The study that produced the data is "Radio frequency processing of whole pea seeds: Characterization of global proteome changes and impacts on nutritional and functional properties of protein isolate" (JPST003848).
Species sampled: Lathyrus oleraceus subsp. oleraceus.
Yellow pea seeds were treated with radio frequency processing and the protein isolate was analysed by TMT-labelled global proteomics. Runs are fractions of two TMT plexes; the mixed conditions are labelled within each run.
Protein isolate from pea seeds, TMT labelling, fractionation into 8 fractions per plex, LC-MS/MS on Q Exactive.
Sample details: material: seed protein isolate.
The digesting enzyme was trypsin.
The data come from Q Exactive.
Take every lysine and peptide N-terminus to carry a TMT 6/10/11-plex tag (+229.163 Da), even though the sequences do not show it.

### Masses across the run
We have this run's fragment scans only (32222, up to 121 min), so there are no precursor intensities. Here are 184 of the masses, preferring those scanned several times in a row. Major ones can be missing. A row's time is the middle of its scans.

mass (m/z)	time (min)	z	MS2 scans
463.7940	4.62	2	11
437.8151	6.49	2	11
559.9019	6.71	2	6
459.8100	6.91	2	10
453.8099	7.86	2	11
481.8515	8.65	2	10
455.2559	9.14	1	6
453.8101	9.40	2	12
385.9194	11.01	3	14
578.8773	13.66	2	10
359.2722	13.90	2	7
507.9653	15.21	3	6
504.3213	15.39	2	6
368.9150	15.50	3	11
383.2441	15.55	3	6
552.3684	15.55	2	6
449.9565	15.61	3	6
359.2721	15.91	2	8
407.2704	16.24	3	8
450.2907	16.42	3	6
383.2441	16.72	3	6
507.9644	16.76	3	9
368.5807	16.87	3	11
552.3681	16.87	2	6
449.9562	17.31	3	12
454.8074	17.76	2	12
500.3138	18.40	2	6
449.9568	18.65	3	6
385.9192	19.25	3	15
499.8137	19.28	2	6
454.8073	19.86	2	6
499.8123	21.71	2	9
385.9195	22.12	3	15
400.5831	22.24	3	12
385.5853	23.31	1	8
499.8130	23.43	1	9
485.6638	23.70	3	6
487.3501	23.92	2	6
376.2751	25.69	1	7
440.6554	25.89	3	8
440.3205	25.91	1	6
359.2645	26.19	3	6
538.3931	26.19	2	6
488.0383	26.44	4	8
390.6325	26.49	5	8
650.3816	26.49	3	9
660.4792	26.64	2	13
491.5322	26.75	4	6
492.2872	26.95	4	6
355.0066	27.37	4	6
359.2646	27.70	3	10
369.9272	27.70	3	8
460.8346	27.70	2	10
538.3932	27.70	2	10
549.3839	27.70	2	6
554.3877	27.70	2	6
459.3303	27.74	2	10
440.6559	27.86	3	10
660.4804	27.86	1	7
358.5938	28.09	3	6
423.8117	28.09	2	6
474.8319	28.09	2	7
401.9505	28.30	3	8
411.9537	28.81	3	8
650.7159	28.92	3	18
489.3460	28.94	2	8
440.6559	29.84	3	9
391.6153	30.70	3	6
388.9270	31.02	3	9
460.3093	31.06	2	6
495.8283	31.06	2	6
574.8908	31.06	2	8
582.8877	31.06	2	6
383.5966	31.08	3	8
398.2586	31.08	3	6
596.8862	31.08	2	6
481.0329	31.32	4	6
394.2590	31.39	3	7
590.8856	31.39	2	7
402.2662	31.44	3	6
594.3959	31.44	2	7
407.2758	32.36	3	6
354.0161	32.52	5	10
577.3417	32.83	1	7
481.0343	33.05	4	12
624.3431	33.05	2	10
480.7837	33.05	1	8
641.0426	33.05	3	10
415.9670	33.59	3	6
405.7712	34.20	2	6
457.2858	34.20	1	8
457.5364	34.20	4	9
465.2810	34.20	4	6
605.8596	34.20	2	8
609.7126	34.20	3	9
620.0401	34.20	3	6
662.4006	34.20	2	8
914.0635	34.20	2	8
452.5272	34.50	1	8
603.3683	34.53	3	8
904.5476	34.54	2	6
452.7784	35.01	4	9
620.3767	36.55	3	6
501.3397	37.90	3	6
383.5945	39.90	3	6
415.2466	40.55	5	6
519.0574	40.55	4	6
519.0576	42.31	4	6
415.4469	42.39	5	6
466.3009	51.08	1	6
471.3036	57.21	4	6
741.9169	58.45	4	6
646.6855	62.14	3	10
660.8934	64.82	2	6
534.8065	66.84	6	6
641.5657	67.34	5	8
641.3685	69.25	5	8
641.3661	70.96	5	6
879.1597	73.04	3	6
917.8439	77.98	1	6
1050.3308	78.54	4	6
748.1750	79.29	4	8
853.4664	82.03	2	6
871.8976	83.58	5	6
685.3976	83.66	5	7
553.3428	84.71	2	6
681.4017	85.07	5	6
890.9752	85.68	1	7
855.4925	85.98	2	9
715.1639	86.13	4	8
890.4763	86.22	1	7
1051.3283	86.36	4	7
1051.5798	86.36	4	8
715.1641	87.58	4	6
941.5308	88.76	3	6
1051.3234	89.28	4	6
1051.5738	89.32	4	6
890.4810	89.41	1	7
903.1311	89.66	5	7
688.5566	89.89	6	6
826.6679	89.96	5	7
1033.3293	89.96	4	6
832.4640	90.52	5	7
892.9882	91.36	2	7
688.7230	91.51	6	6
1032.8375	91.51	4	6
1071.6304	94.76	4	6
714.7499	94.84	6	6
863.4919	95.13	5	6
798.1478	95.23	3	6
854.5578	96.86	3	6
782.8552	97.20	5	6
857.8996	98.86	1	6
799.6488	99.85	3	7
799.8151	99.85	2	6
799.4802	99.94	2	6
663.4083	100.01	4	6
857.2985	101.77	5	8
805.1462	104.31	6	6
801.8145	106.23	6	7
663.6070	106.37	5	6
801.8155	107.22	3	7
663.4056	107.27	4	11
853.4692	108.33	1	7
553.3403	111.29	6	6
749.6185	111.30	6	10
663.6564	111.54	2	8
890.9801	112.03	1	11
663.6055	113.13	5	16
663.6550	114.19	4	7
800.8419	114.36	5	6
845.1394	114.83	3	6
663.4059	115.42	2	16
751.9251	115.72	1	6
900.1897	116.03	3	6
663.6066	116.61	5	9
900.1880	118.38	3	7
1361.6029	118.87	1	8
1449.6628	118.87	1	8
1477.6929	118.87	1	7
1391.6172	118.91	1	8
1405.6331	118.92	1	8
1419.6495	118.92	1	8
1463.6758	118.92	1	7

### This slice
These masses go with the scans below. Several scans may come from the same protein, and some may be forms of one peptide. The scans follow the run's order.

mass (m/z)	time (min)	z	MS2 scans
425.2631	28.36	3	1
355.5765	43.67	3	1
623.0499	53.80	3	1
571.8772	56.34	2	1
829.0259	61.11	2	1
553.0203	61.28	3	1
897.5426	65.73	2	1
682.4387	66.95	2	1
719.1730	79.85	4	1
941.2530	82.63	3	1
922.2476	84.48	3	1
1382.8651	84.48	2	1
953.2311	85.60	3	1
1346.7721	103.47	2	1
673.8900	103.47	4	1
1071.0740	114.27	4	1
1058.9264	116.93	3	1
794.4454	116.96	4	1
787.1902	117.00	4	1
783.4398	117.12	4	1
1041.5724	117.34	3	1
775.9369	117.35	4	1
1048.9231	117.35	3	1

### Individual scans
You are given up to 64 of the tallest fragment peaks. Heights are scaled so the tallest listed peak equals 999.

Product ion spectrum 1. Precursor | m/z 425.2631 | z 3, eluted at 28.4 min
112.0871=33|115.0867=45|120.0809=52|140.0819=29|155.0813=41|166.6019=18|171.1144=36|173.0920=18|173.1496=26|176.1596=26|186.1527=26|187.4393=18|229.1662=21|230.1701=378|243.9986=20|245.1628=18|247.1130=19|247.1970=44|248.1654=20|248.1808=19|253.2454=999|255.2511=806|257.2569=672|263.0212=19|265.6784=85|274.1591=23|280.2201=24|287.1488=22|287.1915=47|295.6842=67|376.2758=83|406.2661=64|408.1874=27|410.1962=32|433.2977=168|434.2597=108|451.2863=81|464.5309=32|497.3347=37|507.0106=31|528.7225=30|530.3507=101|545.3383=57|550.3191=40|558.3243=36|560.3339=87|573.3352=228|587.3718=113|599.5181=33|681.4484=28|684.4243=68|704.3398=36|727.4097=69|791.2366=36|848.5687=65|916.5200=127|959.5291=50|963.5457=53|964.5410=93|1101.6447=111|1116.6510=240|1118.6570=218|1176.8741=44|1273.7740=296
Marked peaks:
mz,ion
112.0871,R-NH3 immonium
120.0809,F immonium
230.1701,cleaved tag
265.6784,y3 2+
287.1915,b1
295.6842,b3 2+
376.2758,y1
406.2661,a2
433.2977,y2
434.2597,b2
530.3507,y3
573.3352,b3-NH3
587.3718,y4
684.4243,y5
727.4097,b5-NH3
1273.7740,precursor
Rank 1: GFRPGPGK
Confidence: 99%
Other candidates: none close
Protein: Biotin carboxylase (KIW84_070615, A0A9D4VGS8)

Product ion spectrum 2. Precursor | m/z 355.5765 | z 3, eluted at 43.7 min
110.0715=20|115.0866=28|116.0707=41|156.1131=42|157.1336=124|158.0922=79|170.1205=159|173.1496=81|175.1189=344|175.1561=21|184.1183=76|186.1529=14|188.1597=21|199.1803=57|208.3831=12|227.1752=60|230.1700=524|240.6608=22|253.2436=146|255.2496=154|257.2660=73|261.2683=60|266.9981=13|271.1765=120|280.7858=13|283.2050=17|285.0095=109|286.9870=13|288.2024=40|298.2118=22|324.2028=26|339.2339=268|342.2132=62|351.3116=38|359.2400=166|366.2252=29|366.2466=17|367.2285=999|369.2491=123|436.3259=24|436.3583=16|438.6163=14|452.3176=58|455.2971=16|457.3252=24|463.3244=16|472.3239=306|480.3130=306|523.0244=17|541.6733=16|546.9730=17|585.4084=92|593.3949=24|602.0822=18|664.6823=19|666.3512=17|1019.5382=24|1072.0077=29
Marked peaks:
mz,ion
110.0715,H immonium
158.0922,y1-NH3
175.1189,y1
184.1183,b1 2+
199.1803,internal-LL-CO
227.1752,internal-LL
230.1700,cleaved tag
240.6608,b2 2+
271.1765,y2-NH3
288.2024,y2
298.2118,internal-LLA
339.2339,a1
342.2132,y3-NH3
359.2400,y3
367.2285,b1
452.3176,a2
455.2971,y4-NH3
472.3239,y4
480.3130,b2
585.4084,y5
593.3949,b3
Rank 1: HLLLAIR
Confidence: 98%
Other candidates: none close
Protein: a variant or close relative of Histone H2A.1 (P25470)

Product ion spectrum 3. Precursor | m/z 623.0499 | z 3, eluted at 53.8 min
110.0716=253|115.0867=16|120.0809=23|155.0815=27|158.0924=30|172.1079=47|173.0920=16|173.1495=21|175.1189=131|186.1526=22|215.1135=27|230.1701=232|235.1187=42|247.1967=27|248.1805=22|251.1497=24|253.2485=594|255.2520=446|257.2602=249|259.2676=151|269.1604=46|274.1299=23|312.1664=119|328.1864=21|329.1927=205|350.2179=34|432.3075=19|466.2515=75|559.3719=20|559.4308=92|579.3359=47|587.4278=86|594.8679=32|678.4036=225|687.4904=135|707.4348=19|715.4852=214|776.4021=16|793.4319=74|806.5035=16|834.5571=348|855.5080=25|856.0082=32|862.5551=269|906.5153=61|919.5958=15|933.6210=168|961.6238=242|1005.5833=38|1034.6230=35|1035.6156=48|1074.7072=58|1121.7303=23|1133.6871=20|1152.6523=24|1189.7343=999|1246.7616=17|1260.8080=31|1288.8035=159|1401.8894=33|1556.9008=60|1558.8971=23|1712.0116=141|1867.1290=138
Marked peaks:
mz,ion
110.0716,H immonium
120.0809,F immonium
155.0815,internal-PG
158.0924,y1-NH3
175.1189,y1
215.1135,y2-NH3
230.1701,cleaved tag
235.1187,internal-HP
251.1497,internal-LH
312.1664,y3-NH3
328.1864,internal-VID
329.1927,y3
350.2179,internal-VLH
466.2515,y4
559.4308,a1
579.3359,y5
587.4278,b1
678.4036,y6
687.4904,a2
715.4852,b2
776.4021,y7-NH3
793.4319,y7
834.5571,a3
862.5551,b3
906.5153,y8
961.6238,b4
1005.5833,y9
1074.7072,b5
1152.6523,y10
1189.7343,b6
1260.8080,a7
1288.8035,b7
1401.8894,b8
1867.1290,precursor
Rank 1: KQFVIDVLHPGR
Confidence: 99%
Other candidates: none close
Protein: 40S ribosomal protein S24 (KIW84_063972, A0A9D4WAW9)

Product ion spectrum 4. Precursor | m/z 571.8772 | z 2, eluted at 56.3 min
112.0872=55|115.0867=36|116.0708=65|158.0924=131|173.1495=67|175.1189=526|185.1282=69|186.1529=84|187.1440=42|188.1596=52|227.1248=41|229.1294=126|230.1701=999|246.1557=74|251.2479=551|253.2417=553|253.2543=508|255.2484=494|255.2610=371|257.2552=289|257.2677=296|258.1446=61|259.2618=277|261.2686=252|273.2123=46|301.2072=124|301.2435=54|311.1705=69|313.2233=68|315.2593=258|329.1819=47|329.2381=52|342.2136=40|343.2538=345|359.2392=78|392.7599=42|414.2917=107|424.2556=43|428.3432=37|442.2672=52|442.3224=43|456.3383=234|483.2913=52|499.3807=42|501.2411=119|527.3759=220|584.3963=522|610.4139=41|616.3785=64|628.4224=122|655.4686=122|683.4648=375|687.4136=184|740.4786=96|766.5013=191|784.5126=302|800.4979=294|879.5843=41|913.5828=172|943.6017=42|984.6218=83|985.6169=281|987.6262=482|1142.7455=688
Marked peaks:
mz,ion
112.0872,R-NH3 immonium
158.0924,y1-NH3
175.1189,y1
229.1294,y2-NH3
230.1701,cleaved tag
246.1557,y2
258.1446,internal-GVT
315.2593,a1
329.1819,internal-AGVT
342.2136,y3-NH3
343.2538,b1
359.2392,y3
428.3432,a2
456.3383,b2
499.3807,a3
527.3759,b3
584.3963,b4
616.3785,y6
655.4686,a5
683.4648,b5
687.4136,y7
766.5013,b6-H2O
784.5126,b6
800.4979,y8
879.5843,b7-H2O
1142.7455,precursor
Rank 1: LLAGVTIAR
Confidence: 99%
Other candidates: none close
Protein: a variant or close relative of Histone H2A.1 (P25470)

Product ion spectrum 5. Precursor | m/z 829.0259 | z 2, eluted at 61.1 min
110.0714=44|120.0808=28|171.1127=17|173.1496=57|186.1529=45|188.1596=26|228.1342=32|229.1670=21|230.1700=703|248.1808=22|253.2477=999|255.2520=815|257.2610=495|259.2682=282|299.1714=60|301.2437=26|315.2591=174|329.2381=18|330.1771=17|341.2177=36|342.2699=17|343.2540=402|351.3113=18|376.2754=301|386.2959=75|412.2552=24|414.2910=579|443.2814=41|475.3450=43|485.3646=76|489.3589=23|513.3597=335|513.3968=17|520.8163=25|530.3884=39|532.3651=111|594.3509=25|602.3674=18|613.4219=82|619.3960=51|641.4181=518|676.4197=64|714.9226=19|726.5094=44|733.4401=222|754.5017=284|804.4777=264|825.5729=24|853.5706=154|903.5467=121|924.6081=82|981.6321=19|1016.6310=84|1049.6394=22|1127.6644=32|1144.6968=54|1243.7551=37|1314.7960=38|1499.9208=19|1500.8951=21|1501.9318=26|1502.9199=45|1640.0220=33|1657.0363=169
Marked peaks:
mz,ion
171.1127,internal-AV
228.1342,internal-VQ
230.1700,cleaved tag
299.1714,internal-AVQ
315.2591,a1
341.2177,internal-VQL
343.2540,b1
376.2754,y1
386.2959,a2
412.2552,internal-AVQL
414.2910,b2
475.3450,y2
485.3646,a3
513.3597,b3
532.3651,y3
602.3674,y4-NH3
613.4219,a4
619.3960,y4
641.4181,b4
676.4197,y5
726.5094,a5
733.4401,y6
754.5017,b5
804.4777,y7
825.5729,a6
853.5706,b6
903.5467,y8
924.6081,b7
981.6321,b8
1016.6310,y9
1127.6644,y10-NH3
1144.6968,y10
1243.7551,y11
1314.7960,y12
1657.0363,precursor
Rank 1: LAVQLVAGGSGVK
Confidence: 99%
Other candidates: none close
Protein: D-3-phosphoglycerate dehydrogenase (KIW84_065891, A0A9D4WGM7)

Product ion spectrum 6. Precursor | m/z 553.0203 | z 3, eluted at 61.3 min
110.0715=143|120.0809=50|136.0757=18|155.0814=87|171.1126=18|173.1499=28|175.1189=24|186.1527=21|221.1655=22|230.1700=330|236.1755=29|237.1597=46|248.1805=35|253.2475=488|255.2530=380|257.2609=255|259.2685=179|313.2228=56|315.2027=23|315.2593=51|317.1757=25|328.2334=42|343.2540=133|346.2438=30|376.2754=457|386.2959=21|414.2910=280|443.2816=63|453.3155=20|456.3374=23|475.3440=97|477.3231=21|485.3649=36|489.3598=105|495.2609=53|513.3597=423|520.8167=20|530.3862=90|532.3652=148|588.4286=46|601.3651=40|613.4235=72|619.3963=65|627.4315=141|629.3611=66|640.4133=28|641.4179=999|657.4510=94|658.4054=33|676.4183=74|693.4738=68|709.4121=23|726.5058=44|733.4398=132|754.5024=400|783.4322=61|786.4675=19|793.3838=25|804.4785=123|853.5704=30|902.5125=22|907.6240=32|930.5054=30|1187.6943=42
Same neutral mass as scan 5, at another charge and at about the same time. The peaks in common include scan 5's b6, y1, y2, y3, y4, y5, y6 and y7.
Marked peaks:
mz,ion
171.1126,internal-AV
230.1700,cleaved tag
315.2593,a1
343.2540,b1
376.2754,y1
386.2959,a2
414.2910,b2
475.3440,y2
485.3649,a3
513.3597,b3
532.3652,y3
613.4235,a4
619.3963,y4
641.4179,b4
658.4054,y5-H2O
676.4183,y5
726.5058,a5
733.4398,y6
754.5024,b5
786.4675,y7-H2O
804.4785,y7
853.5704,b6
Rank 1: LAVQLVAGGSGVK
Confidence: 99%
Other candidates: none close
Protein: D-3-phosphoglycerate dehydrogenase (KIW84_065891, A0A9D4WGM7)

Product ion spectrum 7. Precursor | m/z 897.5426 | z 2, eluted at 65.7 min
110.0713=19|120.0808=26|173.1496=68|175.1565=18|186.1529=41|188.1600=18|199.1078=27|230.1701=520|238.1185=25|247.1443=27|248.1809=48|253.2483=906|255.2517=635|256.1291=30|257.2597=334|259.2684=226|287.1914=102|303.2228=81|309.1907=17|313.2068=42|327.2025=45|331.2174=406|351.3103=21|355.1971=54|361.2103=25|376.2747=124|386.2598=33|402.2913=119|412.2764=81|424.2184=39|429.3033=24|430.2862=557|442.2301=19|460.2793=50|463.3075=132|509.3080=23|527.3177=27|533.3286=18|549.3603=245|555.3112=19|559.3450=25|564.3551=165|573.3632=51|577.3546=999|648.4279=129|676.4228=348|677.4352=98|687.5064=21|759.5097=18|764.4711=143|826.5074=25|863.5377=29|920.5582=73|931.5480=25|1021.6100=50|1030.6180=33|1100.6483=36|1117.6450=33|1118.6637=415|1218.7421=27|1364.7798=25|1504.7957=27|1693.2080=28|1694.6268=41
Marked peaks:
mz,ion
120.0808,F immonium
199.1078,internal-PT
230.1701,cleaved tag
238.1185,internal-PTG-H2O
247.1443,internal-VF
256.1291,internal-PTG
303.2228,a1
331.2174,b1
355.1971,internal-VPTG
376.2747,y1
402.2913,a2
412.2764,b2-H2O
430.2862,b2
442.2301,internal-PTGVS
463.3075,y2
549.3603,a3
555.3112,internal-PTGVSL
559.3450,b3-H2O
564.3551,y3
577.3546,b3
648.4279,a4
676.4228,b4
677.4352,y4
764.4711,y5
863.5377,y6
920.5582,y7
931.5480,b7
1021.6100,y8
1030.6180,b8
1100.6483,y9-H2O
1117.6450,b9
1118.6637,y9
Rank 1: TVFVPTGVSLTSK
Confidence: 99%
Other candidates: none close
Protein: ATP citrate synthase (KIW84_023126, A0A9D4YG27)

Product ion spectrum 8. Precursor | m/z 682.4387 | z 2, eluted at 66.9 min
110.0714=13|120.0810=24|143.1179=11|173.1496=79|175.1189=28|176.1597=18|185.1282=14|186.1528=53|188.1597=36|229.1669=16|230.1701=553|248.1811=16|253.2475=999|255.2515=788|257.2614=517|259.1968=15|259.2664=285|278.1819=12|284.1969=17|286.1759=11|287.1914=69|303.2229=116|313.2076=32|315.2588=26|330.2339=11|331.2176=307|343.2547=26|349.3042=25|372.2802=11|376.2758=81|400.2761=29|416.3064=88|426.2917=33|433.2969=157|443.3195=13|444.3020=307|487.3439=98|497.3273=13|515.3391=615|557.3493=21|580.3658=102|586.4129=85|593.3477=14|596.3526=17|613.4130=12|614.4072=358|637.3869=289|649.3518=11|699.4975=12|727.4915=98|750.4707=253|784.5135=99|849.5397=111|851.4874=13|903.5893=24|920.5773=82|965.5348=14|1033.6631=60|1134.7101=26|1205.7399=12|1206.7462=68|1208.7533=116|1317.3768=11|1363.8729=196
Marked peaks:
mz,ion
120.0810,F immonium
185.1282,internal-LA
230.1701,cleaved tag
284.1969,internal-LAV
303.2229,a1
331.2176,b1
376.2758,y1
416.3064,a2
426.2917,b2-H2O
433.2969,y2
444.3020,b2
487.3439,a3
497.3273,b3-H2O
515.3391,b3
580.3658,y3
586.4129,a4
614.4072,b4
637.3869,y4
699.4975,a5
727.4915,b5
750.4707,y5
784.5135,b6
849.5397,y6
920.5773,y7
1033.6631,y8
1363.8729,precursor
Rank 1: TLAVLGFGK
Confidence: 99%
Other candidates: none close
Protein: D-3-phosphoglycerate dehydrogenase (KIW84_065891, A0A9D4WGM7)

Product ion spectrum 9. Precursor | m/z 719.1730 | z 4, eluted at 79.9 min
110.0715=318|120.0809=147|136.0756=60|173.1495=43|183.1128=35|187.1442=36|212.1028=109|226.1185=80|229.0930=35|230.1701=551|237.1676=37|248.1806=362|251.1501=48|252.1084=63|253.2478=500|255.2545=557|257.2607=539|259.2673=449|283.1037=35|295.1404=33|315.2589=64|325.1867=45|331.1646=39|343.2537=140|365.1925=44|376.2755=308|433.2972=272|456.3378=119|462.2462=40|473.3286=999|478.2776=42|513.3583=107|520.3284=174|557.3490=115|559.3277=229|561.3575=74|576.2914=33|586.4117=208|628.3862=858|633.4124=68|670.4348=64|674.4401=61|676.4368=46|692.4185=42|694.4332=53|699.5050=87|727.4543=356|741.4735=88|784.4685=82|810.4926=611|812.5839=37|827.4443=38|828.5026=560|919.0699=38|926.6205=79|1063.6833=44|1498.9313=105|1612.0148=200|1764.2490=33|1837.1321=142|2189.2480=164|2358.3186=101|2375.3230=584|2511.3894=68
Marked peaks:
mz,ion
110.0715,H immonium
212.1028,internal-PN
229.0930,internal-NGG
230.1701,cleaved tag
237.1676,y2 2+
251.1501,internal-IH
252.1084,internal-HN
315.2589,a1
325.1867,internal-PNI
343.2537,b1
365.1925,internal-NIH
376.2755,y1
456.3378,b2
462.2462,internal-PNIH
473.3286,y2
478.2776,internal-IHNL
513.3583,b3
576.2914,internal-PNIHN
586.4117,y3
628.3862,b4
694.4332,y10 2+
727.4543,b5
810.4926,b6-H2O
812.5839,y5
828.5026,b6
926.6205,y6
1063.6833,y7
Rank 1: LLGDVTIANGGVM[+15.9949]PNIHNLLLPK
Confidence: 99%
Other candidates: none close
Protein: a variant or close relative of Histone H2A.1 (P25470)

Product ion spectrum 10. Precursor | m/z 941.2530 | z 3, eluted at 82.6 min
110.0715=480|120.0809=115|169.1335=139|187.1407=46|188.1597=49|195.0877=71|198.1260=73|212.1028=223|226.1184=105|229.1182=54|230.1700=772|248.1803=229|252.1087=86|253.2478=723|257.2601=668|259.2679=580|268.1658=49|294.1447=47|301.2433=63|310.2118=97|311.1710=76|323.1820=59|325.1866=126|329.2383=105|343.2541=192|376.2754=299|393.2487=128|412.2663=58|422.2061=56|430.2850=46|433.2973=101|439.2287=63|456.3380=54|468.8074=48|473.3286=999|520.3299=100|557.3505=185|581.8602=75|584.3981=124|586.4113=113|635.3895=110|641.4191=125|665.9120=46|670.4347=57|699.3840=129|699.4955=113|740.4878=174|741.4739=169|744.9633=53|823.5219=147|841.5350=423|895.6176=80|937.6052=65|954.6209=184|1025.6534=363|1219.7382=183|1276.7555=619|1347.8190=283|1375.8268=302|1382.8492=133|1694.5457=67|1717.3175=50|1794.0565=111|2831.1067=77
Marked peaks:
mz,ion
110.0715,H immonium
195.0877,internal-HG
212.1028,internal-PN
230.1700,cleaved tag
252.1087,internal-HGG
310.2118,internal-VLP
311.1710,internal-NPV
325.1866,internal-LPN
343.2541,b1
376.2754,y1
439.2287,internal-PNIN
456.3380,b2
473.3286,y2
581.8602,b9 2+
584.3981,b3
586.4113,y3
641.4191,b4
699.4955,y4
740.4878,b5
744.9633,b13 2+
823.5219,b6-H2O
841.5350,b6
895.6176,y6
954.6209,b7
1025.6534,b8
1219.7382,b10
1276.7555,b11
1375.8268,b12
Rank 1: LLQGVTIAHGGVLPNINPVLLPK
Confidence: 99%
Other candidates: none close
Protein: a variant or close relative of Histone H2A.1 (P25470)

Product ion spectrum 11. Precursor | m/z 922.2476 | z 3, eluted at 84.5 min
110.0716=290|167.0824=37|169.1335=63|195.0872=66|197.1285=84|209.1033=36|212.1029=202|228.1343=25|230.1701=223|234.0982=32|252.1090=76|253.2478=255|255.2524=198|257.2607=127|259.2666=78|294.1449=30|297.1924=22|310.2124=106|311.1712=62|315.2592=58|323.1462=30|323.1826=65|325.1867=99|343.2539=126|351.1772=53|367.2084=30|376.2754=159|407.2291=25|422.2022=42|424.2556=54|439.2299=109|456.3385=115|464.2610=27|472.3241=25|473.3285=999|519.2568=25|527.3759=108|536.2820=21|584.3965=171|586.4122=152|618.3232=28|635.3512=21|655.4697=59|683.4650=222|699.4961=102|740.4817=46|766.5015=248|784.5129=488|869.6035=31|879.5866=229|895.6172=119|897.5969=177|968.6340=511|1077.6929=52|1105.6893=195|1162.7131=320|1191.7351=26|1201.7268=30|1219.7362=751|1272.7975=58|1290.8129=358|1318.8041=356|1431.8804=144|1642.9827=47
Marked peaks:
mz,ion
110.0716,H immonium
169.1335,internal-PV-CO
195.0872,internal-HG
197.1285,internal-PV
209.1033,internal-AH
212.1029,internal-PN
228.1343,internal-NI
230.1701,cleaved tag
252.1090,internal-HGG
310.2124,internal-VLP
311.1712,internal-NPV
315.2592,a1
323.1462,internal-AHGG
325.1867,internal-LPN
343.2539,b1
351.1772,internal-HGGV
376.2754,y1
424.2556,internal-VLPN
439.2299,internal-PNIN
456.3385,b2
473.3285,y2
527.3759,b3
536.2820,internal-PNINP
584.3965,b4
586.4122,y3
635.3512,internal-PNINPV
655.4697,a5
683.4650,b5
699.4961,y4
766.5015,b6-H2O
784.5129,b6
869.6035,a7
879.5866,b7-H2O
895.6172,y6
897.5969,b7
968.6340,b8
1077.6929,a9
1105.6893,b9
1162.7131,b10
1191.7351,a11
1201.7268,b11-H2O
1219.7362,b11
1290.8129,a12
1318.8041,b12
1431.8804,b13
1642.9827,b15
Rank 1: LLAGVTIAHGGVLPNINPVLLPK
Confidence: 99%
Other candidates: none close
Protein: a variant or close relative of Histone H2A.1 (P25470)

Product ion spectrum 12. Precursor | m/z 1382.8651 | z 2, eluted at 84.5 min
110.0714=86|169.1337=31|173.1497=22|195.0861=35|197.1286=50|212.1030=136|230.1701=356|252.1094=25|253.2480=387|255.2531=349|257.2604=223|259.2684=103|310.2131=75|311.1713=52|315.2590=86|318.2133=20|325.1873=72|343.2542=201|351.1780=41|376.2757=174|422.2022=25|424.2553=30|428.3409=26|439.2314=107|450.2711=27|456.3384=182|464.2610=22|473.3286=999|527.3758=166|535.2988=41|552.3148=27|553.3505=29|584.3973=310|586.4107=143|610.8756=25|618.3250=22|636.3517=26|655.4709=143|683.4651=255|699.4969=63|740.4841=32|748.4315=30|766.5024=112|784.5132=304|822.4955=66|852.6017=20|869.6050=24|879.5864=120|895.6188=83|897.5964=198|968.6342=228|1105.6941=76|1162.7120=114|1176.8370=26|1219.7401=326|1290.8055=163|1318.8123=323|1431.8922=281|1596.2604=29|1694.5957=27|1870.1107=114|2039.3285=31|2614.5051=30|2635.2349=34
Same neutral mass as scan 11, at another charge and at about the same time. The peaks in common include scan 11's b11, b12, b13, y1, y2, y3, y4 and y6.
Marked peaks:
mz,ion
110.0714,H immonium
169.1337,internal-PV-CO
195.0861,internal-HG
197.1286,internal-PV
212.1030,internal-PN
230.1701,cleaved tag
252.1094,internal-HGG
310.2131,internal-VLP
311.1713,internal-NPV
315.2590,a1
325.1873,internal-LPN
343.2542,b1
351.1780,internal-HGGV
376.2757,y1
424.2553,internal-VLPN
428.3409,a2
439.2314,internal-PNIN
456.3384,b2
473.3286,y2
527.3758,b3
584.3973,b4
586.4107,y3
655.4709,a5
683.4651,b5
699.4969,y4
766.5024,b6-H2O
784.5132,b6
869.6050,a7
879.5864,b7-H2O
895.6188,y6
897.5964,b7
968.6342,b8
1105.6941,b9
1162.7120,b10
1219.7401,b11
1290.8055,a12
1318.8123,b12
1431.8922,b13
1870.1107,b17
Rank 1: LLAGVTIAHGGVLPNINPVLLPK
Confidence: 99%
Other candidates: none close
Protein: a variant or close relative of Histone H2A.1 (P25470)

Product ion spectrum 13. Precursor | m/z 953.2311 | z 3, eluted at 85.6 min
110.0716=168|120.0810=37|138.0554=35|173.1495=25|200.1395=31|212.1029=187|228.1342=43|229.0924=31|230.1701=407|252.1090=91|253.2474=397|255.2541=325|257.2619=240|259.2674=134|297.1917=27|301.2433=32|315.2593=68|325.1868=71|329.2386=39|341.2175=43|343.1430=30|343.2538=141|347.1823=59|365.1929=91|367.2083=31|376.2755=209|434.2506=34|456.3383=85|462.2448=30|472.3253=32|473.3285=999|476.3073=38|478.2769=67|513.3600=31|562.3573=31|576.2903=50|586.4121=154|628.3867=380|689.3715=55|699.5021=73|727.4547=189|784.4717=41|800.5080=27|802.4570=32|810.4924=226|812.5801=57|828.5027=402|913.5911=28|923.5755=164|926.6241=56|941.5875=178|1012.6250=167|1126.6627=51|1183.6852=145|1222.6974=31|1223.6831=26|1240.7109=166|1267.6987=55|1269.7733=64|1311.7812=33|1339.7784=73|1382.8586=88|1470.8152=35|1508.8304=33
Relative to scan 9, the neutral mass is about 15.99 Da lighter. The peaks in common include scan 9's b4, b5, b6, y1, y2, y3, y5 and y6.
Marked peaks:
mz,ion
110.0716,H immonium
200.1395,internal-NI-CO
212.1029,internal-PN
228.1342,internal-NI
229.0924,internal-NGG
230.1701,cleaved tag
252.1090,internal-HN
315.2593,a1
325.1868,internal-PNI
341.2175,internal-NLL
343.1430,internal-MPN
343.2538,b1
365.1929,internal-NIH
376.2755,y1
456.3383,b2
462.2448,internal-PNIH
473.3285,y2
478.2769,internal-IHNL
513.3600,b3
576.2903,internal-PNIHN
586.4121,y3
628.3867,b4
689.3715,internal-PNIHNL
699.5021,y4
727.4547,b5
800.5080,a6
810.4924,b6-H2O
812.5801,y5
828.5027,b6
913.5911,a7
923.5755,b7-H2O
926.6241,y6
941.5875,b7
1012.6250,b8
1126.6627,b9
1183.6852,b10
1222.6974,b11-H2O
1223.6831,b11-NH3
1240.7109,b11
1311.7812,a12
1339.7784,b12
1470.8152,b13
Rank 1: LLGDVTIANGGVMPNIHNLLLPK
Confidence: 99%
Other candidates: none close
Protein: a variant or close relative of Histone H2A.1 (P25470)

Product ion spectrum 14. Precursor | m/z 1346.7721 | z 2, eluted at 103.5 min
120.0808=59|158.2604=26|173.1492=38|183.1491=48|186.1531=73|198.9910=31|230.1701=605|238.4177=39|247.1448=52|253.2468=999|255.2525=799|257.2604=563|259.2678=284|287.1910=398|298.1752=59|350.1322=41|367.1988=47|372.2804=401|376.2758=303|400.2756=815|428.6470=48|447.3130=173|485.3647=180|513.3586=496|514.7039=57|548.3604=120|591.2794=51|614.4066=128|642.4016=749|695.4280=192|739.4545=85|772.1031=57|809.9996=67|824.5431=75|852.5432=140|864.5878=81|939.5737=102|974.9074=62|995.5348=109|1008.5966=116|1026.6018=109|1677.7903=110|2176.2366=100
Marked peaks:
mz,ion
120.0808,F immonium
230.1701,cleaved tag
247.1448,internal-VF
287.1910,b1
298.1752,internal-PIS
372.2804,a2
376.2758,y1
400.2756,b2
447.3130,y2
485.3647,a3
513.3586,b3
548.3604,y3
614.4066,a4
642.4016,b4
695.4280,y4
739.4545,b5
824.5431,a6
852.5432,b6
939.5737,b7
995.5348,y7
1008.5966,b8-H2O
1026.6018,b8
Rank 1: GLIEPISSVFVNLVNADFTAK
Confidence: 99%
Other candidates: none close
Protein: D-3-phosphoglycerate dehydrogenase (KIW84_065891, A0A9D4WGM7)

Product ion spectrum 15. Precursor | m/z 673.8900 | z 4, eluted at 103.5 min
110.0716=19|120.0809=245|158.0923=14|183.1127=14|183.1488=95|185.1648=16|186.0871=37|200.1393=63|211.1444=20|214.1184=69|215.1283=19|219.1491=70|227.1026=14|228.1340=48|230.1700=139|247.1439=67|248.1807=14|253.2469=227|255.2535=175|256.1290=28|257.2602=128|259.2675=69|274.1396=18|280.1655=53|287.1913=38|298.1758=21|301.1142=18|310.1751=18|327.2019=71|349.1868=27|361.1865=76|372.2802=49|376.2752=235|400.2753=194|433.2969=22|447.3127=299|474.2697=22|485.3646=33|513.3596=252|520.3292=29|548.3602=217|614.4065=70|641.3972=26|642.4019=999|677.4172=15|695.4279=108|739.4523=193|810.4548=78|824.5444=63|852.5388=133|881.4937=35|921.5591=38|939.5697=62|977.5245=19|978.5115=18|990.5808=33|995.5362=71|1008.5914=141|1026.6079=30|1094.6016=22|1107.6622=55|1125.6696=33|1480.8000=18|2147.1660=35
Same neutral mass as scan 14, at another charge and at about the same time. Recurring here: that scan's b6, b7, b8, y1, y2, y3, y4 and y7.
Marked peaks:
mz,ion
120.0809,F immonium
158.0923,internal-NA-CO
183.1488,internal-PI-CO
186.0871,internal-NA
200.1393,internal-NL-CO
211.1444,internal-PI
214.1184,internal-VN
219.1491,internal-VF-CO
227.1026,internal-EP
228.1340,internal-NL
230.1700,cleaved tag
247.1439,internal-VF
256.1290,internal-SSV-H2O
274.1396,internal-SSV
280.1655,internal-PIS-H2O
287.1913,b1
298.1758,internal-PIS
301.1142,internal-NAD
327.2019,internal-VNL
361.1865,internal-FVN
372.2802,a2
376.2752,y1
400.2753,b2
447.3127,y2
474.2697,internal-FVNL
485.3646,a3
513.3596,b3
548.3602,y3
614.4065,a4
642.4019,b4
677.4172,y4-H2O
695.4279,y4
739.4523,b5
810.4548,y5
824.5444,a6
852.5388,b6
881.4937,y6
921.5591,b7-H2O
939.5697,b7
977.5245,y7-H2O
978.5115,y7-NH3
995.5362,y7
1008.5914,b8-H2O
1026.6079,b8
1094.6016,y8
1107.6622,b9-H2O
1125.6696,b9
Rank 1: GLIEPISSVFVNLVNADFTAK
Confidence: 99%
Other candidates: none close
Protein: D-3-phosphoglycerate dehydrogenase (KIW84_065891, A0A9D4WGM7)

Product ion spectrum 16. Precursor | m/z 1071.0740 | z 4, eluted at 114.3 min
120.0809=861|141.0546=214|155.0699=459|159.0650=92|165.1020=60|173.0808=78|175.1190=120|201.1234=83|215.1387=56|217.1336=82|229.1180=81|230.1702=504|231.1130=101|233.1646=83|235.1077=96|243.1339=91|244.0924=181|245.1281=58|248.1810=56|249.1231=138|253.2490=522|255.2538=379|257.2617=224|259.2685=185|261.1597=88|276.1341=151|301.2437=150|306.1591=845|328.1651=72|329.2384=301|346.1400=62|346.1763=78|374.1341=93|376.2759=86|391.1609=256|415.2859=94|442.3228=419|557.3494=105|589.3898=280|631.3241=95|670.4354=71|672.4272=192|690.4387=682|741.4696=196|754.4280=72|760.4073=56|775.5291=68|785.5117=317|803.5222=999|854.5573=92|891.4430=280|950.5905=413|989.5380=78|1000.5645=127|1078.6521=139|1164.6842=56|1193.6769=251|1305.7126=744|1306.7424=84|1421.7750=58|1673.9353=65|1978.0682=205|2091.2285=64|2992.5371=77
Marked peaks:
mz,ion
120.0809,F immonium
175.1190,y1
201.1234,internal-DL-CO
215.1387,internal-TL
217.1336,internal-PF-CO
229.1180,internal-DL
230.1702,cleaved tag
231.1130,internal-FT-H2O
233.1646,internal-IF-CO
243.1339,internal-LE
244.0924,internal-QD
245.1281,internal-PF
249.1231,internal-FT
261.1597,internal-IF
276.1341,internal-FQ
301.2437,a1
306.1591,y2
328.1651,internal-PFT-H2O
329.2384,b1
346.1763,internal-PFT
391.1609,internal-FQD
415.2859,internal-GK
442.3228,b2
589.3898,b3
631.3241,y5
672.4272,b4-H2O
690.4387,b4
760.4073,y11 2+
775.5291,a5
785.5117,b5-H2O
803.5222,b5
891.4430,y7
950.5905,b6
989.5380,y15 2+
1078.6521,b7
1193.6769,b8
1305.7126,y9
1421.7750,b10
1978.0682,y15
Rank 1: VIFTLFQDLDFTFLEMNPFTLVDGKPYPLDMR
Confidence: 99%
Other candidates: none close
Protein: ATP citrate synthase (KIW84_023126, A0A9D4YG27)

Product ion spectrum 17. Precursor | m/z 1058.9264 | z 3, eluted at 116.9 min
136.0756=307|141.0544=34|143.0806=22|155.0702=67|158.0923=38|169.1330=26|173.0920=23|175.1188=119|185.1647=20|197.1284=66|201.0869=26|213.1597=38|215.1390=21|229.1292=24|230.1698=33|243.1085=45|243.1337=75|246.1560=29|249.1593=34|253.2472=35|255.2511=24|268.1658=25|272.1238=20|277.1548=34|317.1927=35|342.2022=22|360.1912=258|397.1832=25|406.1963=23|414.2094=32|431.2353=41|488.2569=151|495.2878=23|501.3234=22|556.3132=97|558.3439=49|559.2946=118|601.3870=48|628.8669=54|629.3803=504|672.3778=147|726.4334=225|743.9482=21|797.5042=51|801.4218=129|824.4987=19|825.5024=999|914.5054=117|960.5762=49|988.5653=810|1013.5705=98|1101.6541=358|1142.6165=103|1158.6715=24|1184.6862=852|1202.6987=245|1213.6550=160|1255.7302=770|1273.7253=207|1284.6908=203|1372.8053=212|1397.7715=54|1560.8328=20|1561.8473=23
Marked peaks:
mz,ion
136.0756,Y immonium
143.0806,internal-AA
158.0923,y1-NH3
169.1330,internal-PV-CO
173.0920,internal-TA
175.1188,y1
185.1647,internal-VL-CO
197.1284,internal-PV
201.0869,internal-AE
213.1597,internal-VL
215.1390,internal-LT
229.1292,y2-NH3
230.1698,cleaved tag
243.1085,internal-AGN
243.1337,internal-LE
246.1560,y2
249.1593,internal-YL-CO
268.1658,internal-APV
272.1238,internal-AAE
277.1548,internal-YL
317.1927,y3
342.2022,internal-VLE
360.1912,internal-PVY
406.1963,internal-LEY
414.2094,y4-NH3
431.2353,y4
488.2569,y5
501.3234,b3
558.3439,b4
559.2946,y6
601.3870,a5
629.3803,b5
672.3778,y7
726.4334,b6
797.5042,a7
801.4218,y8
825.5024,b7
914.5054,y9
960.5762,a8
988.5653,b8
1013.5705,y10
1101.6541,b9
1142.6165,y11
1184.6862,b10-H2O
1202.6987,b10
1213.6550,y12
1255.7302,b11-H2O
1273.7253,b11
1284.6908,y13
1372.8053,b12
1397.7715,y14
1560.8328,y15
1561.8473,y15 iso1
Rank 1: LGTGAPVYLTAVLEYLAAEVLELAGNAAR
Confidence: 99%
Other candidates: none close
Protein: a variant or close relative of Histone H2A.1 (P25470)

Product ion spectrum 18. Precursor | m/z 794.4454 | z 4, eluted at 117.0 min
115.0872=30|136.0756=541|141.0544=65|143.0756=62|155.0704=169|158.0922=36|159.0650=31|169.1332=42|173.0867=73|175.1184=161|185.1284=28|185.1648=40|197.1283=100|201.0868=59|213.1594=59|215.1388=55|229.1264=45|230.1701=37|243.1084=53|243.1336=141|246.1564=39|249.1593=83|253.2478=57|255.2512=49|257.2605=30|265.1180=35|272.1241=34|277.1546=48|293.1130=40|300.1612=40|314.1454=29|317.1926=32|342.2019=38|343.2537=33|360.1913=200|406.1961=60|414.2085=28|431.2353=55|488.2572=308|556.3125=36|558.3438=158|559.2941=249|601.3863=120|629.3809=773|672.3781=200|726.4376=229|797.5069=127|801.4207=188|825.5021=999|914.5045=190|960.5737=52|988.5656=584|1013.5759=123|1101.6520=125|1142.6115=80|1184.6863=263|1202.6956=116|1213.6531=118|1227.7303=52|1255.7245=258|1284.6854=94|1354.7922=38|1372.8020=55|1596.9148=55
The same neutral mass as scan 17, at another charge and at about the same time. Recurring here: that scan's y6, y7, y8, y9, y10, y11, y12 and y13.
Marked peaks:
mz,ion
136.0756,Y immonium
158.0922,y1-NH3
169.1332,internal-PV-CO
175.1184,y1
185.1284,internal-LA
185.1648,internal-VL-CO
197.1283,internal-PV
201.0868,internal-AE
213.1594,internal-VL
215.1388,internal-LT
229.1264,y2-NH3
230.1701,cleaved tag
243.1084,internal-AGN
243.1336,internal-LE
246.1564,y2
249.1593,internal-YL-CO
265.1180,internal-EY-CO
272.1241,internal-AAE
277.1546,internal-YL
293.1130,internal-EY
314.1454,internal-AGNA
317.1926,y3
342.2019,internal-VLE
343.2537,b1
360.1913,internal-PVY
406.1961,internal-LEY
414.2085,y4-NH3
431.2353,y4
488.2572,y5
558.3438,b4
559.2941,y6
601.3863,a5
629.3809,b5
672.3781,y7
726.4376,b6
797.5069,a7
801.4207,y8
825.5021,b7
914.5045,y9
960.5737,a8
988.5656,b8
1013.5759,y10
1101.6520,b9
1142.6115,y11
1184.6863,b10-H2O
1202.6956,b10
1213.6531,y12
1255.7245,b11-H2O
1284.6854,y13
1354.7922,b12-H2O
1372.8020,b12
1596.9148,b14-H2O
Rank 1: LGTGAPVYLTAVLEYLAAEVLELAGNAAR
Confidence: 99%
Other candidates: none close
Protein: a variant or close relative of Histone H2A.1 (P25470)

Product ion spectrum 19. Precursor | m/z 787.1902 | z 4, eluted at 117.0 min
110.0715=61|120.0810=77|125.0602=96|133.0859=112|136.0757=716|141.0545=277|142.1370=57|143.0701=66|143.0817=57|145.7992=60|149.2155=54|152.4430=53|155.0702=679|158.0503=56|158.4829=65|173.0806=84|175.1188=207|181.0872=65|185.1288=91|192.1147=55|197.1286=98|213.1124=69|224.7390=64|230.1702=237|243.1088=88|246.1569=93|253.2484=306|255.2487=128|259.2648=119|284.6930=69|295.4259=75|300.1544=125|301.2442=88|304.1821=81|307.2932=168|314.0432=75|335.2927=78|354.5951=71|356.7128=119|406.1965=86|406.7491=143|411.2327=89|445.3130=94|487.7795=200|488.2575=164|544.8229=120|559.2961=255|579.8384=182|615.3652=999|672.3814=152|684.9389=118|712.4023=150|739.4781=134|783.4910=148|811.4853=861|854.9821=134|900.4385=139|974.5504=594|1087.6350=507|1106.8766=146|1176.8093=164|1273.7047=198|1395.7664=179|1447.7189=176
Marked peaks:
mz,ion
136.0757,Y immonium
175.1188,y1
230.1702,cleaved tag
243.1088,internal-AGN
246.1569,y2
300.1544,internal-AEV
301.2442,a1
406.1965,internal-LEY
488.2575,y5
559.2961,y6
615.3652,b5
672.3814,y7
Rank 1: VGTGAPIYLAAVLEYLAAEVLELAGNAAR at M+1
Confidence: 60%
Other candidates: none close
Protein: a variant or close relative of Histone H2A.1 (P25470), if the peptide is right

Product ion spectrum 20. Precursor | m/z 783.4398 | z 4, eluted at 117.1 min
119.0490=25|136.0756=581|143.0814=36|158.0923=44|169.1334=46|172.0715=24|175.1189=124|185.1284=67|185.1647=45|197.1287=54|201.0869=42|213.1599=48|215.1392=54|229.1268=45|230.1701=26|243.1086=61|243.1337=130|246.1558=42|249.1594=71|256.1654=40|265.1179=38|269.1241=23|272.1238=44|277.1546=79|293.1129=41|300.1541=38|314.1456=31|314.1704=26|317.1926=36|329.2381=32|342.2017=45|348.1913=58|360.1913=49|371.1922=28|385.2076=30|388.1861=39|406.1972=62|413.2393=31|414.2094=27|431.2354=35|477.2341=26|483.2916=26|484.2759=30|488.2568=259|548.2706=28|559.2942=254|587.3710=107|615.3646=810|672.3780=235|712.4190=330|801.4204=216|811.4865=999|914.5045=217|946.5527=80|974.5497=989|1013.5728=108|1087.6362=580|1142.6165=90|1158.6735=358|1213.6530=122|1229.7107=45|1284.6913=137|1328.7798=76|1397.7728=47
Marked peaks:
mz,ion
136.0756,Y immonium
143.0814,internal-AA
158.0923,y1-NH3
169.1334,internal-PV-CO
172.0715,internal-GN
175.1189,y1
185.1284,internal-LA
185.1647,internal-VL-CO
197.1287,internal-PV
201.0869,internal-AE
213.1599,internal-VL
215.1392,internal-LE-CO
229.1268,y2-NH3
230.1701,cleaved tag
243.1086,internal-AGN
243.1337,internal-LE
246.1558,y2
249.1594,internal-YL-CO
256.1654,internal-LAA
265.1179,internal-EY-CO
272.1238,internal-AAE
277.1546,internal-YL
293.1129,internal-EY
300.1541,internal-AEV
314.1456,internal-AGNA
314.1704,internal-ELA
317.1926,y3
329.2381,b1
342.2017,internal-VLE
348.1913,internal-YLA
360.1913,internal-PVY
371.1922,internal-AAEV
385.2076,internal-LAAE
388.1861,internal-LEY-H2O
406.1972,internal-LEY
413.2393,internal-AVLE
414.2094,y4-NH3
431.2354,y4
477.2341,internal-EYLA
488.2568,y5
559.2942,y6
587.3710,a5
615.3646,b5
672.3780,y7
712.4190,b6
801.4204,y8
811.4865,b7
914.5045,y9
946.5527,a8
974.5497,b8
1013.5728,y10
1087.6362,b9
1142.6165,y11
1158.6735,b10
1213.6530,y12
1229.7107,b11
1284.6913,y13
1328.7798,b12
1397.7728,y14
Rank 1: VGTGAPVYLAAVLEYLAAEVLELAGNAAR
Confidence: 99%
Other candidates: none close
Protein: Histone H2A.1 (P25470)

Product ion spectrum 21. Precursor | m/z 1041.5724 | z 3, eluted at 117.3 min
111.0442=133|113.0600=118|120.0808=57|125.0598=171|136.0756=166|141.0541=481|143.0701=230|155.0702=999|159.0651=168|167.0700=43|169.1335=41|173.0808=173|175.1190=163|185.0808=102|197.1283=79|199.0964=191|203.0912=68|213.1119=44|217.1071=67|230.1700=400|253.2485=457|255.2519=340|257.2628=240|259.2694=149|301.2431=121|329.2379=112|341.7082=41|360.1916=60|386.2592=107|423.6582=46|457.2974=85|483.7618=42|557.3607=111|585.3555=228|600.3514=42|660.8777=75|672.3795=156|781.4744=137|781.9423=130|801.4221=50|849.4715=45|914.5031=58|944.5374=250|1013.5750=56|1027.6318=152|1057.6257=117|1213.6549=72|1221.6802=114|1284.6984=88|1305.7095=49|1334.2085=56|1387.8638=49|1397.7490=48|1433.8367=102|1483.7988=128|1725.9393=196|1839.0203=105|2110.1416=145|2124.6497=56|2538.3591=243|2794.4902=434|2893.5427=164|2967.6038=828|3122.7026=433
Marked peaks: no ion series assigned
Rank 1: none found

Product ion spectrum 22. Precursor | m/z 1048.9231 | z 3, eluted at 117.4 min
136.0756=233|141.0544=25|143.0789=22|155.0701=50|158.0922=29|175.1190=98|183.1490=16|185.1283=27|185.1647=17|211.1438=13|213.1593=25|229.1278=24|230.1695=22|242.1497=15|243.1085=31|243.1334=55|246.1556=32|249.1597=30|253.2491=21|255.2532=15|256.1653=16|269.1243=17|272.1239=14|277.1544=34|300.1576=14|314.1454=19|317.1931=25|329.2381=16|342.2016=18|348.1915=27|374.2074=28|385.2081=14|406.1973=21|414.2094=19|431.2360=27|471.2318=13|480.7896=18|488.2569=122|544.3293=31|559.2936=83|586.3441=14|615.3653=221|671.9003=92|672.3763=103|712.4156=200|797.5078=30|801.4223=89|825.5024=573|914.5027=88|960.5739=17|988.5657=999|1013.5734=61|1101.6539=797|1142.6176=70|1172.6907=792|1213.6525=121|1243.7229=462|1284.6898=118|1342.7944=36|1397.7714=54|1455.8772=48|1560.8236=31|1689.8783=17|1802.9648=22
Marked peaks:
mz,ion
136.0756,Y immonium
158.0922,y1-NH3
175.1190,y1
183.1490,internal-PI-CO
185.1283,internal-LA
185.1647,internal-VL-CO
211.1438,internal-PI
213.1593,internal-VL
229.1278,y2-NH3
230.1695,cleaved tag
242.1497,internal-AAV
243.1085,internal-AGN
243.1334,internal-LE
246.1556,y2
249.1597,internal-IY-CO
256.1653,internal-LAA
272.1239,internal-AAE
277.1544,internal-IY
300.1576,internal-AEV
314.1454,internal-AGNA
317.1931,y3
329.2381,b1
342.2016,internal-VLE
348.1915,internal-YLA
374.2074,internal-PIY
385.2081,internal-LAAE
406.1973,internal-LEY
414.2094,y4-NH3
431.2360,y4
471.2318,y5-NH3
488.2569,y5
544.3293,b4
559.2936,y6
615.3653,b5
672.3763,y7
712.4156,b6
797.5078,a7
801.4223,y8
825.5024,b7
914.5027,y9
960.5739,a8
988.5657,b8
1013.5734,y10
1101.6539,b9
1142.6176,y11
1172.6907,b10
1213.6525,y12
1243.7229,b11
1284.6898,y13
1342.7944,b12
1397.7714,y14
1455.8772,b13
1560.8236,y15
1689.8783,y16
1802.9648,y17
Rank 1: VGTGAPIYLAAVLEYLAAEVLELAGNAAR
Confidence: 99%
Other candidates: none close
Protein: a variant or close relative of Histone H2A.1 (P25470)

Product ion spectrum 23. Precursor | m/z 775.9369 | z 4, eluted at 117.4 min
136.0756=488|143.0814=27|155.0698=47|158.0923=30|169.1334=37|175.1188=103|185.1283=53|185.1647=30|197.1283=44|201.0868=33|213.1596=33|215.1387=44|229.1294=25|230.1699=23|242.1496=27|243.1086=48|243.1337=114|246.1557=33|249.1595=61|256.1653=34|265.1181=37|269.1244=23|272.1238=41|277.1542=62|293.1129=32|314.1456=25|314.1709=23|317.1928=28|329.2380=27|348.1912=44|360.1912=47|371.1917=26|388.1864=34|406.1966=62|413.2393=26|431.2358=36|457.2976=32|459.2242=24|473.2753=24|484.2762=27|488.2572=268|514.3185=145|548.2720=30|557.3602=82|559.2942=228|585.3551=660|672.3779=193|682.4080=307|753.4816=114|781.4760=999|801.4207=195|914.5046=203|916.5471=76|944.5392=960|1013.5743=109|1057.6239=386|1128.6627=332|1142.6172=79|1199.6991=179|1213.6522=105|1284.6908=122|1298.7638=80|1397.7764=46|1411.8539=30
Marked peaks:
mz,ion
136.0756,Y immonium
143.0814,internal-AA
158.0923,y1-NH3
169.1334,internal-PV-CO
175.1188,y1
185.1283,internal-LA
185.1647,internal-VL-CO
197.1283,internal-PV
201.0868,internal-AE
213.1596,internal-VL
215.1387,internal-LE-CO
229.1294,y2-NH3
230.1699,cleaved tag
242.1496,internal-AAV
243.1086,internal-AGN
243.1337,internal-LE
246.1557,y2
249.1595,internal-YL-CO
256.1653,internal-LAA
265.1181,internal-EY-CO
272.1238,internal-AAE
277.1542,internal-YL
293.1129,internal-EY
314.1456,internal-AGNA
314.1709,internal-ELA
317.1928,y3
329.2380,b1
348.1912,internal-YLA
360.1912,internal-PVY
371.1917,internal-AAEV
388.1864,internal-LEY-H2O
406.1966,internal-LEY
413.2393,internal-AVLE
431.2358,y4
457.2976,b3
473.2753,internal-PVYL
488.2572,y5
514.3185,b4
557.3602,a5
559.2942,y6
585.3551,b5
672.3779,y7
682.4080,b6
753.4816,a7
781.4760,b7
801.4207,y8
914.5046,y9
916.5471,a8
944.5392,b8
1013.5743,y10
1057.6239,b9
1128.6627,b10
1142.6172,y11
1199.6991,b11
1213.6522,y12
1284.6908,y13
1298.7638,b12
1397.7764,y14
1411.8539,b13
Rank 1: VGAGAPVYLAAVLEYLAAEVLELAGNAAR
Confidence: 99%
Other candidates: none close
Protein: a variant or close relative of Histone H2A.1 (P25470)

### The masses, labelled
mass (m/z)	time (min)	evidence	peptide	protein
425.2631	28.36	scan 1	GFRPGPGK	Biotin carboxylase (A0A9D4VGS8)
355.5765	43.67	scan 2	HLLLAIR	a variant or close relative of Histone H2A.1 (P25470)
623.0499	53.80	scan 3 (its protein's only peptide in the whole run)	KQFVIDVLHPGR	40S ribosomal protein S24 (A0A9D4WAW9) (rests on one peptide)
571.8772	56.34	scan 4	LLAGVTIAR	a variant or close relative of Histone H2A.1 (P25470)
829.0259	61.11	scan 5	LAVQLVAGGSGVK	D-3-phosphoglycerate dehydrogenase (A0A9D4WGM7)
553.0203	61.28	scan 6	LAVQLVAGGSGVK	D-3-phosphoglycerate dehydrogenase (A0A9D4WGM7)
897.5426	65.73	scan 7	TVFVPTGVSLTSK	ATP citrate synthase (A0A9D4YG27)
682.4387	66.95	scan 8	TLAVLGFGK	D-3-phosphoglycerate dehydrogenase (A0A9D4WGM7)
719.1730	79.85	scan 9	LLGDVTIANGGVM[+15.9949]PNIHNLLLPK	a variant or close relative of Histone H2A.1 (P25470)
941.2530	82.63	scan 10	LLQGVTIAHGGVLPNINPVLLPK	a variant or close relative of Histone H2A.1 (P25470)
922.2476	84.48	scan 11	LLAGVTIAHGGVLPNINPVLLPK	a variant or close relative of Histone H2A.1 (P25470)
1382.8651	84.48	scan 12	LLAGVTIAHGGVLPNINPVLLPK	a variant or close relative of Histone H2A.1 (P25470)
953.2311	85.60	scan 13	LLGDVTIANGGVMPNIHNLLLPK	a variant or close relative of Histone H2A.1 (P25470)
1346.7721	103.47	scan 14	GLIEPISSVFVNLVNADFTAK	D-3-phosphoglycerate dehydrogenase (A0A9D4WGM7)
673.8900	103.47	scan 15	GLIEPISSVFVNLVNADFTAK	D-3-phosphoglycerate dehydrogenase (A0A9D4WGM7)
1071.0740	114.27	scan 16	VIFTLFQDLDFTFLEMNPFTLVDGKPYPLDMR	ATP citrate synthase (A0A9D4YG27)
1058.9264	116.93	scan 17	LGTGAPVYLTAVLEYLAAEVLELAGNAAR	a variant or close relative of Histone H2A.1 (P25470)
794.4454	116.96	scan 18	LGTGAPVYLTAVLEYLAAEVLELAGNAAR	a variant or close relative of Histone H2A.1 (P25470)
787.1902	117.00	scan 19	VGTGAPIYLAAVLEYLAAEVLELAGNAAR at M+1 (uncertain)	a variant or close relative of Histone H2A.1 (P25470), if the peptide is right
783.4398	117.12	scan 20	VGTGAPVYLAAVLEYLAAEVLELAGNAAR	Histone H2A.1 (P25470)
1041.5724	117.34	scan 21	not assigned	-
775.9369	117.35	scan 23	VGAGAPVYLAAVLEYLAAEVLELAGNAAR	a variant or close relative of Histone H2A.1 (P25470)
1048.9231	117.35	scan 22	VGTGAPIYLAAVLEYLAAEVLELAGNAAR	a variant or close relative of Histone H2A.1 (P25470)

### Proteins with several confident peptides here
- Scans 2, 4, 9, 10, 11, 12, 13, 17, 18, 20, 22 and 23: 9 peptides of Histone H2A.1 (P25470) or of its close relatives. Scan 19 may belong here too.
- Scans 5, 6, 8, 14 and 15: 3 peptides of D-3-phosphoglycerate dehydrogenase (KIW84_065891, A0A9D4WGM7). These scans cover residues 191-199, 387-399 and 426-446 of its 592 residues.
- Scans 7 and 16: 2 peptides of ATP citrate synthase (KIW84_023126, A0A9D4YG27). These scans cover residues 149-161 and 184-215 of its 423 residues.